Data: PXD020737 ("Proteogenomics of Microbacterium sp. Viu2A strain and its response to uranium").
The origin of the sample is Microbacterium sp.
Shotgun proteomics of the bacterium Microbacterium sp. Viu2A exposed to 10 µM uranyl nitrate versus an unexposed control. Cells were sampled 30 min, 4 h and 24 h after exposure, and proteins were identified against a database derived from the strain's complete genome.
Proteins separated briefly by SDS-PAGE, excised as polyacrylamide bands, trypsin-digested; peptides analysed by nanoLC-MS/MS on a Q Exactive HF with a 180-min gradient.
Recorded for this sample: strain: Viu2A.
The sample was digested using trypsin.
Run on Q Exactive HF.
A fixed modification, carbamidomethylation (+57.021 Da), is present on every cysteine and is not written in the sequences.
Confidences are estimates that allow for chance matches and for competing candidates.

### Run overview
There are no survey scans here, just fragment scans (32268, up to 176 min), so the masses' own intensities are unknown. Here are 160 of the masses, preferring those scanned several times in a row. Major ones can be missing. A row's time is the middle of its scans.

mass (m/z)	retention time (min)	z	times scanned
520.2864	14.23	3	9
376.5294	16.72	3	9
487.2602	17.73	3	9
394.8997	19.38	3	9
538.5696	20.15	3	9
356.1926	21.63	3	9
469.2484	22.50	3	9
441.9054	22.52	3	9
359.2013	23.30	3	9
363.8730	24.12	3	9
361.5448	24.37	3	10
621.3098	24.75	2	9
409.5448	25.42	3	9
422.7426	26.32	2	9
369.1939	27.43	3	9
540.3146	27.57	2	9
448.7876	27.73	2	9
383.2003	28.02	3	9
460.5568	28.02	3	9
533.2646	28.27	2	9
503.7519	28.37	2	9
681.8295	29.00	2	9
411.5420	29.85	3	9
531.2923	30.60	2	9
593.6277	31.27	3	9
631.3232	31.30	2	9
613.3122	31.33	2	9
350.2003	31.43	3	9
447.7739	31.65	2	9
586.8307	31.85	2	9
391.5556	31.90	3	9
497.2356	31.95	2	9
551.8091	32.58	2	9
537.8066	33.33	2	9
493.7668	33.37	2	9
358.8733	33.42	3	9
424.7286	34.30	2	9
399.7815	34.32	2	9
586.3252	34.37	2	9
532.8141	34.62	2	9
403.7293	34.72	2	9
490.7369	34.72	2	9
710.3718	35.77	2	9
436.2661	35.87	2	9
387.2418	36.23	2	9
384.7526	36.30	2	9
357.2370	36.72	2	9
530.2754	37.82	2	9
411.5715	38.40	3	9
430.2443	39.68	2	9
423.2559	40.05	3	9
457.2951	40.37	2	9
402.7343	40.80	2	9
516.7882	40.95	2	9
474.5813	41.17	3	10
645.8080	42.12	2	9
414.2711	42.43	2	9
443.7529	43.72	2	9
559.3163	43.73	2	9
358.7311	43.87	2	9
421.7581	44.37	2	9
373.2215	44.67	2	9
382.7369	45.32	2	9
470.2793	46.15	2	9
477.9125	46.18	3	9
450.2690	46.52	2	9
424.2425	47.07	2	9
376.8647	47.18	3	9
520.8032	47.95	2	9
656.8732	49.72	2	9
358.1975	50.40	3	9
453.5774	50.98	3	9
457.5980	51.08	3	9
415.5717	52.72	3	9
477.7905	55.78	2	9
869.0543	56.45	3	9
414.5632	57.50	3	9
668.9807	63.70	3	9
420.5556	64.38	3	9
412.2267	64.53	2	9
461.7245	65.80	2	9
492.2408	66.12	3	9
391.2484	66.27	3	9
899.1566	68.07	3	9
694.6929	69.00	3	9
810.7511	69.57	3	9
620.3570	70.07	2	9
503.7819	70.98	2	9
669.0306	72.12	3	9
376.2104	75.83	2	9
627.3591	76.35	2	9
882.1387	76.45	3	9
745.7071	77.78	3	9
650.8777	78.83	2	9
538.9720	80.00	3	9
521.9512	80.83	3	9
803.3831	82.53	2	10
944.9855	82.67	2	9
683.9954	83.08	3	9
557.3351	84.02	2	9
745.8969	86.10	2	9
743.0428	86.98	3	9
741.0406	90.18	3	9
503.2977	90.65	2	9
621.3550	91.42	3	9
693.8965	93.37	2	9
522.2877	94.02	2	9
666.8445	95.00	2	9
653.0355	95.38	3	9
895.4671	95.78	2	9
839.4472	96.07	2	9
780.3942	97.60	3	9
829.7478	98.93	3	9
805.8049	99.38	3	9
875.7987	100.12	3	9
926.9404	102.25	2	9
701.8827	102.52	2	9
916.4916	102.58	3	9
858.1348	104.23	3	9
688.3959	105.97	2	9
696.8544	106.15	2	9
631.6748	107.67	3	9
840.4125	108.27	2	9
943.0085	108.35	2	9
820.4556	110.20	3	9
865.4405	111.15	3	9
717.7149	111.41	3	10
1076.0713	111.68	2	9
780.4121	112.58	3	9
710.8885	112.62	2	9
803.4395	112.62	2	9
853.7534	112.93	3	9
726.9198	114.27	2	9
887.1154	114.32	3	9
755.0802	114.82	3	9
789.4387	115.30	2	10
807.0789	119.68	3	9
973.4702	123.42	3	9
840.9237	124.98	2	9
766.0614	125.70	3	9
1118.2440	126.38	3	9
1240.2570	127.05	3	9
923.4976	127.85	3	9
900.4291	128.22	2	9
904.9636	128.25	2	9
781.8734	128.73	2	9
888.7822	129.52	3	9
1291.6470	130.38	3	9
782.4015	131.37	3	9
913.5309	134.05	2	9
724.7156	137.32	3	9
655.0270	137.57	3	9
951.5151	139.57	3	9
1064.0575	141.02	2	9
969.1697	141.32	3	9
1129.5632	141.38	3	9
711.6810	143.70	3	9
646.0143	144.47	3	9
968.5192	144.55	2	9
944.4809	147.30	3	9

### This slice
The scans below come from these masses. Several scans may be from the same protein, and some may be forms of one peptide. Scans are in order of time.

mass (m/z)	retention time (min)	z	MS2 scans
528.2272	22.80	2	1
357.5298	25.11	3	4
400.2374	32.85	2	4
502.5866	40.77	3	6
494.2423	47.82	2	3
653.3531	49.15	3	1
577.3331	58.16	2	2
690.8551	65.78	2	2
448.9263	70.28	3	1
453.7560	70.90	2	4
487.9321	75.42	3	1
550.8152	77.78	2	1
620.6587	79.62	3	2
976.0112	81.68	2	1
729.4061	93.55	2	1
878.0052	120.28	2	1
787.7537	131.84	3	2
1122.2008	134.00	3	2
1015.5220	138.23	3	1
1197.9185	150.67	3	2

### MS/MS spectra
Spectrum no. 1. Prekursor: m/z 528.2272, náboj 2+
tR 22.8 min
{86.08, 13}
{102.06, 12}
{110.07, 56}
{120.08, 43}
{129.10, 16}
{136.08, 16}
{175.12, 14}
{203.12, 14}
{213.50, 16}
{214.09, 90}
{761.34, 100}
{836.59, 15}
Best candidate: FM(ox)GAEEAER
Confidence: good
Lower-ranked matches: -
Source protein: Probable enoyl-CoA hydratase echA8 (MLI01_22990, A0A4Y4BAR3, Microbacterium maritypicum)
Ions assigned: 102.06 imm(E) | 120.08 imm(F) | 175.12 y(1)+ | 761.34 y(7)+

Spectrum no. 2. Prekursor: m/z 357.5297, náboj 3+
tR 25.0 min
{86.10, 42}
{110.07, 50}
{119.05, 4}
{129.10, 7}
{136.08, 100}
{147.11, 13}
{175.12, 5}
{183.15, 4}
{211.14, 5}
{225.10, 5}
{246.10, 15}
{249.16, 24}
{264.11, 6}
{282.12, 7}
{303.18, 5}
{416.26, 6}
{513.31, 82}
Best candidate: YIGSHPLAGR
Confidence: good
Lower-ranked matches: -
Source protein: Prephenate dehydrogenase (F6W70_10685, A0AAD3X5V1, Microbacterium maritypicum)
Ions assigned: 86.10 imm(L/I) | 110.07 imm(H) | 136.08 imm(Y) | 175.12 y(1)+ | 183.15 int. PL-CO | 211.14 int. PL | 225.10 int. SH | 249.16 a(2)+ | 264.11 int. GSH-H2O | 282.12 int. GSH | 303.18 y(3)+ | 416.26 y(4)+ | 513.31 y(5)+

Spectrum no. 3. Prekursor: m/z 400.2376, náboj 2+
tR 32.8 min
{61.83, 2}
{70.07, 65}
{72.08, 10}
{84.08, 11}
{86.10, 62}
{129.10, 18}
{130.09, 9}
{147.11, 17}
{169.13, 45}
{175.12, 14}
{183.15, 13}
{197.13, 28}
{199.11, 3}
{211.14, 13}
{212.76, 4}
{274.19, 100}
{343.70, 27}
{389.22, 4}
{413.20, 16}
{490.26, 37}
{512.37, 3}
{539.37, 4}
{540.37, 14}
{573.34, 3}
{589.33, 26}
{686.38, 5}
Best candidate: LPVTDVR
Confidence: firm
Lower-ranked matches: -
Source protein: Exodeoxyribonuclease III (PWF71_15720, A0AAJ5VAL3, Microbacterium maritypicum)
Ions assigned: 70.07 imm(P) | 72.08 imm(V) | 86.10 imm(L/I) | 169.13 int. PV-CO | 175.12 y(1)+ | 183.15 a(2)+ | 197.13 int. PV | 211.14 b(2)+ | 274.19 y(2)+ | 343.70 y(6)++ | 389.22 y(3)+ | 490.26 y(4)+ | 589.33 y(5)+ | 686.38 y(6)+

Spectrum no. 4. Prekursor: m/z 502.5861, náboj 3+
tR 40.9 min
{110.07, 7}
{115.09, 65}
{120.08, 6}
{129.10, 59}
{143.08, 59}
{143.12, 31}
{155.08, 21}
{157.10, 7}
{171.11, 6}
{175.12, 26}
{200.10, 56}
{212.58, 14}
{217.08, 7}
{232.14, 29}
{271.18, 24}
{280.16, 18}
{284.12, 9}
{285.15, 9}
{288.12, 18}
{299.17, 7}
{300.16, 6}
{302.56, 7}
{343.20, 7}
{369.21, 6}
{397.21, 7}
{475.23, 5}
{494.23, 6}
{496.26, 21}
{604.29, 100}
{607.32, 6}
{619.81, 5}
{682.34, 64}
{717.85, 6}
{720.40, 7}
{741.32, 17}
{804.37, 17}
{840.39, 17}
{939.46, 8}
Best candidate: AAGVSEAVFDRGGNR
Confidence: firm
Lower-ranked matches: -
Source protein: 50S ribosomal protein L18 (rplR, A0ACD4B450, Microbacterium maritypicum)
Ions assigned: 115.09 a(2)+ | 120.08 imm(F) | 129.10 int. GV-CO | 143.08 b(2)+ | 143.12 int. AV-CO | 157.10 int. GV | 171.11 int. AV | 175.12 y(1)+ | 200.10 b(3)+ | 217.08 int. SE | 271.18 a(4)+ | 280.16 y(5)++ | 288.12 int. SEA | 299.17 b(4)+ | 300.16 int. EAV | 604.29 y(11)++ | 682.34 y(13)++ | 717.85 y(14)++ | 804.37 y(7)-NH3+

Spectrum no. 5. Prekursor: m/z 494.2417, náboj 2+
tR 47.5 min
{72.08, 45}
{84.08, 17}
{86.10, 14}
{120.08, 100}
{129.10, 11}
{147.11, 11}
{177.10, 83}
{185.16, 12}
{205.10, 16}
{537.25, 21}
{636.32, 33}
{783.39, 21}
Best candidate: GFFVSSESK
Confidence: firm
Lower-ranked matches: -
Source protein: Sugar ABC transporter substrate-binding protein (MLI01_03490, A0A4Y4B5H9, Microbacterium maritypicum)
Ions assigned: 72.08 imm(V) | 84.08 imm(K-NH3) | 120.08 imm(F) | 129.10 y(1)-H2O+ | 147.11 y(1)+ | 177.10 a(2)+ | 205.10 b(2)+ | 537.25 y(5)+ | 636.32 y(6)+ | 783.39 y(7)+

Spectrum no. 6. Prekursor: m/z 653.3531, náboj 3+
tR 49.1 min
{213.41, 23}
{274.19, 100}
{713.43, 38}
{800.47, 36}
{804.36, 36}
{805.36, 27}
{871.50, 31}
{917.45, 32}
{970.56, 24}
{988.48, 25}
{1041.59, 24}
Best candidate: RYNPDGTIAVASPVKDVR
Confidence: good
Lower-ranked matches: -
Source protein: CoA transferase subunit A (PWF71_09440, A0AAJ5SGV7, Microbacterium maritypicum)
Ions assigned: 274.19 y(2)+ | 713.43 y(6)+ | 800.47 y(7)+ | 804.36 b(7)+ | 871.50 y(8)+ | 917.45 b(8)+ | 970.56 y(9)+ | 988.48 b(9)+ | 1041.59 y(10)+

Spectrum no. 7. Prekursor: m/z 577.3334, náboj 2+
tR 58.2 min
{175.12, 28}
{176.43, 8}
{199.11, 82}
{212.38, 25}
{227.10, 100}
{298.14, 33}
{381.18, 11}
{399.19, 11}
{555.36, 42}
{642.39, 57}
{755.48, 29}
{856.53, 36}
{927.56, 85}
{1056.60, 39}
Best candidate: PEATLSPALVR
Confidence: firm
Lower-ranked matches: -
Source protein: Adenine phosphoribosyltransferase (apt, A0A4Y4B4T3, Microbacterium maritypicum)
Ions assigned: 175.12 y(1)+ | 199.11 a(2)+ | 227.10 b(2)+ | 298.14 b(3)+ | 399.19 b(4)+ | 555.36 y(5)+ | 642.39 y(6)+ | 755.48 y(7)+ | 856.53 y(8)+ | 927.56 y(9)+ | 1056.60 y(10)+

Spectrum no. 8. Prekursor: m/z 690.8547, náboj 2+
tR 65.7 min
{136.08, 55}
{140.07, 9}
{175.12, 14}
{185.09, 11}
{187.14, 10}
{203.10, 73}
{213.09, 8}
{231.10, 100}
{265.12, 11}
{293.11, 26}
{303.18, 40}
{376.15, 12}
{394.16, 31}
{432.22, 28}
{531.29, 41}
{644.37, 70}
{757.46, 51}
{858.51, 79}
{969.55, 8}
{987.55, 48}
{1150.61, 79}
Best candidate: TEYETILVEQR
Confidence: firm
Lower-ranked matches: -
Source protein: Probable enoyl-CoA hydratase echA8 (MLI01_22990, A0A4Y4BAR3, Microbacterium maritypicum)
Ions assigned: 136.08 imm(Y) | 175.12 y(1)+ | 203.10 a(2)+ | 213.09 b(2)-H2O+ | 231.10 b(2)+ | 265.12 int. EY-CO | 293.11 int. EY | 303.18 y(2)+ | 376.15 b(3)-H2O+ | 394.16 b(3)+ | 432.22 y(3)+ | 531.29 y(4)+ | 644.37 y(5)+ | 757.46 y(6)+ | 858.51 y(7)+ | 969.55 y(8)-H2O+ | 987.55 y(8)+ | 1150.61 y(9)+

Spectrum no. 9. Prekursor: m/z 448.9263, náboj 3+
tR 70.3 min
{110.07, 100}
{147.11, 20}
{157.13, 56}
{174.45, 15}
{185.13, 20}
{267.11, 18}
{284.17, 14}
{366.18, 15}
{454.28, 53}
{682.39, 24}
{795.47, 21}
Best candidate: LAVEHLLDLGHK
Confidence: firm
Lower-ranked matches: -
Source protein: LacI family DNA-binding transcriptional regulator (NMQ05_02065, A0ACD4B7T4, Microbacterium maritypicum)
Ions assigned: 110.07 imm(H) | 147.11 y(1)+ | 157.13 a(2)+ | 185.13 b(2)+ | 267.11 int. EH | 284.17 y(2)+ | 366.18 int. VEH | 454.28 y(4)+ | 682.39 y(6)+ | 795.47 y(7)+

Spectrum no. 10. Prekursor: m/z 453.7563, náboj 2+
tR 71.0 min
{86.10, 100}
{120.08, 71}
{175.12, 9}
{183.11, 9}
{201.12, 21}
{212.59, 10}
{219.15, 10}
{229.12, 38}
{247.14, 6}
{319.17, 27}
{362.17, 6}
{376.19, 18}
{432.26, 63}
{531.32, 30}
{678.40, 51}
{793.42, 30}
Best candidate: IDFVLGSR
Confidence: firm
Lower-ranked matches: -
Source protein: Exodeoxyribonuclease III (PWF71_15720, A0AAJ5VAL3, Microbacterium maritypicum)
Ions assigned: 86.10 imm(L/I) | 120.08 imm(F) | 175.12 y(1)+ | 201.12 a(2)+ | 219.15 int. FV-CO | 229.12 b(2)+ | 247.14 int. FV | 319.17 y(3)+ | 362.17 int. DFV | 376.19 b(3)+ | 432.26 y(4)+ | 531.32 y(5)+ | 678.40 y(6)+ | 793.42 y(7)+

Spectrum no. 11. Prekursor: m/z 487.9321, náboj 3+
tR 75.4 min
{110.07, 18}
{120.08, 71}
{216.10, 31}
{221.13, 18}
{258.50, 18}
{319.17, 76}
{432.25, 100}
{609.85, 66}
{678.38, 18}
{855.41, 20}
Against scan 10, the neutral mass is about 555.28 Da heavier. The peaks in common include that scan's y(3)+, y(4)+ and y(6)+.
Best candidate: NEGVRIDFVLGSR
Confidence: good
Lower-ranked matches: -
Source protein: Exodeoxyribonuclease III (PWF71_15720, A0AAJ5VAL3, Microbacterium maritypicum)
Ions assigned: 120.08 imm(F) | 216.10 a(2)+ | 319.17 y(3)+ | 432.25 y(4)+ | 609.85 y(11)++ | 678.38 y(6)+

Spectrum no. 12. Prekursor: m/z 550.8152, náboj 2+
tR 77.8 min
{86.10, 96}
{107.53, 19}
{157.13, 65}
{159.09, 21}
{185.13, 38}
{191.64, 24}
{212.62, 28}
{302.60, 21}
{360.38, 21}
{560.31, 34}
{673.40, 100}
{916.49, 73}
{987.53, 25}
Best candidate: LAGWLAQVSR
Confidence: good
Lower-ranked matches: -
Source protein: Uroporphyrinogen decarboxylase (hemE, A0ACD4B4V2, Microbacterium maritypicum)
Ions assigned: 86.10 imm(L/I) | 157.13 a(2)+ | 159.09 imm(W) | 185.13 b(2)+ | 560.31 y(5)+ | 673.40 y(6)+ | 916.49 y(8)+ | 987.53 y(9)+

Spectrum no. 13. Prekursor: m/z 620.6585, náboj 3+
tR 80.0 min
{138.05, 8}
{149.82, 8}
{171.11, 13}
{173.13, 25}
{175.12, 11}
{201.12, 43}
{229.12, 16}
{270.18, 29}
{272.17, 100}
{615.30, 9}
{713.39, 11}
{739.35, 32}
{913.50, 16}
Best candidate: IGVITFPGSLDDRDAQR
Confidence: good
Lower-ranked matches: -
Source protein: Phosphoribosylformylglycinamidine synthase subunit PurQ (purQ, A0A4Y4B8N4, Microbacterium maritypicum)
Ions assigned: 171.11 b(2)+ | 175.12 y(1)+ | 270.18 b(3)+ | 615.30 y(11)++ | 739.35 y(13)++

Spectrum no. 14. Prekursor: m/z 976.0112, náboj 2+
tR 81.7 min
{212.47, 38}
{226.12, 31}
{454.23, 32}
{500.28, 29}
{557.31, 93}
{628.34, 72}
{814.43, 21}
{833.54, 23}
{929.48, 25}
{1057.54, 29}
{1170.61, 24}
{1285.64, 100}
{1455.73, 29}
Best candidate: VLDPAGIDLQDSVAGPQQK
Confidence: firm
Lower-ranked matches: -
Source protein: Large extracellular alpha-helical protein (F6W70_05900, A0AAD3X449, Microbacterium maritypicum)
Ions assigned: 226.12 int. PQ | 454.23 int. PAGID | 500.28 y(4)+ | 557.31 y(5)+ | 628.34 y(6)+ | 814.43 y(8)+ | 929.48 y(9)+ | 1057.54 y(10)+ | 1170.61 y(11)+ | 1285.64 y(12)+ | 1455.73 y(14)+

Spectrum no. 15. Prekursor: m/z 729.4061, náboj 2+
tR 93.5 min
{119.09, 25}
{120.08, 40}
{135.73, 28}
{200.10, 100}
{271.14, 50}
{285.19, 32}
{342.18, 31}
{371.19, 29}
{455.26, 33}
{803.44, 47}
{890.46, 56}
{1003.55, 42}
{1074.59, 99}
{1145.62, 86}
Best candidate: AGAIAALSPIMSEVK
Confidence: good
Lower-ranked matches: -
Source protein: Phosphoribosylformylglycinamidine synthase subunit PurQ (purQ, A0A4Y4B8N4, Microbacterium maritypicum)
Ions assigned: 200.10 b(3)+ | 455.26 b(6)+ | 803.44 y(7)+ | 890.46 y(8)+ | 1003.55 y(9)+ | 1074.59 y(10)+ | 1145.62 y(11)+

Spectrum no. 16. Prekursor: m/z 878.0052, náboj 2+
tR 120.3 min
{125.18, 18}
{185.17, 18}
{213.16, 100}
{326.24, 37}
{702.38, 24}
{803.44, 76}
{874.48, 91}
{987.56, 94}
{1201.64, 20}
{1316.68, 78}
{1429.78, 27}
Best candidate: VLLIDDVLATGGTLAAGR
Confidence: good
Lower-ranked matches: VLLLDDVLATGGTLAAGR (speculative)
Mass alone cannot separate the I and L versions.
Source protein: Adenine phosphoribosyltransferase (apt, A0A4Y4B4T3, Microbacterium maritypicum)
Ions assigned for the first candidate: 185.17 a(2)+ | 213.16 b(2)+ | 326.24 b(3)+ | 702.38 y(8)+ | 803.44 y(9)+ | 874.48 y(10)+ | 987.56 y(11)+ | 1201.64 y(13)+ | 1316.68 y(14)+ | 1429.78 y(15)+

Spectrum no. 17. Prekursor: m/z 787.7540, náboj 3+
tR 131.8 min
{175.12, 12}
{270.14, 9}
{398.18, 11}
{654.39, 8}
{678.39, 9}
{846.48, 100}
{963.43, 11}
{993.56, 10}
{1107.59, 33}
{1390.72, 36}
Best candidate: SSLGPLVGIM(ox)PWNFPAYQIVR
Confidence: good
Lower-ranked matches: -
Source protein: NAD-dependent succinate-semialdehyde dehydrogenase (F6W70_03230, A0AAD3X368, Microbacterium maritypicum)
Ions assigned: 175.12 y(1)+ | 270.14 b(3)-H2O+ | 398.18 int. PWN | 654.39 b(7)+ | 678.39 y(5)+ | 846.48 y(7)+ | 993.56 y(8)+ | 1107.59 y(9)+ | 1390.72 y(11)+

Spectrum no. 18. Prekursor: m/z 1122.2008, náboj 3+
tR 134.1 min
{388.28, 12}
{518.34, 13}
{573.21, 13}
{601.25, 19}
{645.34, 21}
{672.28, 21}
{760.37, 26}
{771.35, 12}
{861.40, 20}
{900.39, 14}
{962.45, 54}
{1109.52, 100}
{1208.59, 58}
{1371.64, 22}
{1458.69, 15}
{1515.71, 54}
Best candidate: VADEDAAVELANDTTFGLGSYIFTTDAEQAAR isolated at M+3
Confidence: good
Lower-ranked matches: -
Source protein: NAD-dependent succinate-semialdehyde dehydrogenase (F6W70_03230, A0AAD3X368, Microbacterium maritypicum)
Ions assigned: 601.25 b(6)+ | 645.34 y(6)+ | 672.28 b(7)+ | 771.35 b(8)+ | 861.40 y(8)+ | 900.39 b(9)+ | 962.45 y(9)+ | 1109.52 y(10)+

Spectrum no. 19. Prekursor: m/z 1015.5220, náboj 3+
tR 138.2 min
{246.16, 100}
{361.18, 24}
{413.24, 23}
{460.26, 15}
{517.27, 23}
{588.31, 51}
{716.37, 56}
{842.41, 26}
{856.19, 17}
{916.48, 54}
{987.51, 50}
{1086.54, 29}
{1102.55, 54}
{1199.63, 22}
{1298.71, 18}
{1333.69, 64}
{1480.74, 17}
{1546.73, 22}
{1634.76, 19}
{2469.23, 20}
Best candidate: VALELGGSDPFIVLSTDDLDATVQAGVDAR
Confidence: firm
Lower-ranked matches: -
Source protein: NAD-dependent succinate-semialdehyde dehydrogenase (F6W70_03230, A0AAD3X368, Microbacterium maritypicum)
Ions assigned: 246.16 y(2)+ | 361.18 y(3)+ | 413.24 b(4)+ | 460.26 y(4)+ | 517.27 y(5)+ | 588.31 y(6)+ | 716.37 y(7)+ | 916.48 y(9)+ | 987.51 y(10)+ | 1086.54 b(11)+ | 1102.55 y(11)+ | 1199.63 b(12)+ | 1298.71 b(13)+ | 1546.73 y(15)+

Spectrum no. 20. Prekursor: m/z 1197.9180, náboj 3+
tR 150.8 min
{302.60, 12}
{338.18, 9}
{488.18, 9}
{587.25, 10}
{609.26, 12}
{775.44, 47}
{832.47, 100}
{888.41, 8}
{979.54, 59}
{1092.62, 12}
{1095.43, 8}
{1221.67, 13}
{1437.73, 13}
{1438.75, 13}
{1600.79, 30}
Best candidate: DGAFFAPTVLADVTPEM(ox)NVYSEELFGPAAVVYR
Confidence: good
Lower-ranked matches: -
Source protein: NAD-dependent succinate-semialdehyde dehydrogenase (F6W70_03230, A0AAD3X368, Microbacterium maritypicum)
Ions assigned: 338.18 y(2)+ | 488.18 int. PEM(ox)N | 587.25 int. PEM(ox)NV | 609.26 b(6)+ | 775.44 y(7)+ | 832.47 y(8)+ | 888.41 b(9)-H2O+ | 979.54 y(9)+ | 1092.62 y(10)+ | 1221.67 y(11)+ | 1437.73 y(13)+ | 1600.79 y(14)+

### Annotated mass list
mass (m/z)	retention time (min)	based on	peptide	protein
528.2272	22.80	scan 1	FM(ox)GAEEAER	Probable enoyl-CoA hydratase echA8 (A0A4Y4BAR3)
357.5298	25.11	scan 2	YIGSHPLAGR	Prephenate dehydrogenase (A0AAD3X5V1)
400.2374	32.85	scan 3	LPVTDVR	Exodeoxyribonuclease III (A0AAJ5VAL3)
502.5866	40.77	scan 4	AAGVSEAVFDRGGNR	rplR
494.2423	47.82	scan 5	GFFVSSESK	Sugar ABC transporter substrate-binding protein (A0A4Y4B5H9)
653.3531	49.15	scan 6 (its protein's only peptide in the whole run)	RYNPDGTIAVASPVKDVR	CoA transferase subunit A (A0AAJ5SGV7) (rests on one peptide)
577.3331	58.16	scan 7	PEATLSPALVR	apt
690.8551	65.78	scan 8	TEYETILVEQR	Probable enoyl-CoA hydratase echA8 (A0A4Y4BAR3)
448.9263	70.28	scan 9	LAVEHLLDLGHK	LacI family DNA-binding transcriptional regulator (A0ACD4B7T4)
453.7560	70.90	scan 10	IDFVLGSR	Exodeoxyribonuclease III (A0AAJ5VAL3)
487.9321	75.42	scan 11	NEGVRIDFVLGSR	Exodeoxyribonuclease III (A0AAJ5VAL3)
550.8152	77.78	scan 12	LAGWLAQVSR	hemE
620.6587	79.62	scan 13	IGVITFPGSLDDRDAQR	purQ
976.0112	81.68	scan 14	VLDPAGIDLQDSVAGPQQK	Large extracellular alpha-helical protein (A0AAD3X449)
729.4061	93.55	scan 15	AGAIAALSPIMSEVK	purQ
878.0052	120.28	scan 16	VLLIDDVLATGGTLAAGR	apt
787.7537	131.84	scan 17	SSLGPLVGIM(ox)PWNFPAYQIVR	NAD-dependent succinate-semialdehyde dehydrogenase (A0AAD3X368)
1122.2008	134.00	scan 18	VADEDAAVELANDTTFGLGSYIFTTDAEQAAR isolated at M+3	NAD-dependent succinate-semialdehyde dehydrogenase (A0AAD3X368)
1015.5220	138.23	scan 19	VALELGGSDPFIVLSTDDLDATVQAGVDAR	NAD-dependent succinate-semialdehyde dehydrogenase (A0AAD3X368)
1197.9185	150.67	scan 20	DGAFFAPTVLADVTPEM(ox)NVYSEELFGPAAVVYR	NAD-dependent succinate-semialdehyde dehydrogenase (A0AAD3X368)

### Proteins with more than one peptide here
- Scans 1 and 8: 2 peptides of Probable enoyl-CoA hydratase echA8 (MLI01_22990, A0A4Y4BAR3, Microbacterium maritypicum). These scans cover residues 2-12 and 165-173 of its 258 residues.
- Scans 3, 10 and 11: 3 peptides of Exodeoxyribonuclease III (PWF71_15720, A0AAJ5VAL3, Microbacterium maritypicum). These scans cover residues 71-77 and 222-234 of its 281 residues.
- Scans 7 and 16: 2 peptides of Adenine phosphoribosyltransferase (apt, A0A4Y4B4T3, Microbacterium maritypicum). These scans cover residues 19-29 and 139-156 of its 194 residues.
- Scans 13 and 15: 2 peptides of Phosphoribosylformylglycinamidine synthase subunit PurQ (purQ, A0A4Y4B8N4, Microbacterium maritypicum). These scans cover residues 5-21 and 60-74 of its 235 residues.
- Scans 17, 18, 19 and 20: 4 peptides of NAD-dependent succinate-semialdehyde dehydrogenase (F6W70_03230, A0AAD3X368, Microbacterium maritypicum). These scans cover residues 122-142, 228-257 and 337-401 of its 454 residues.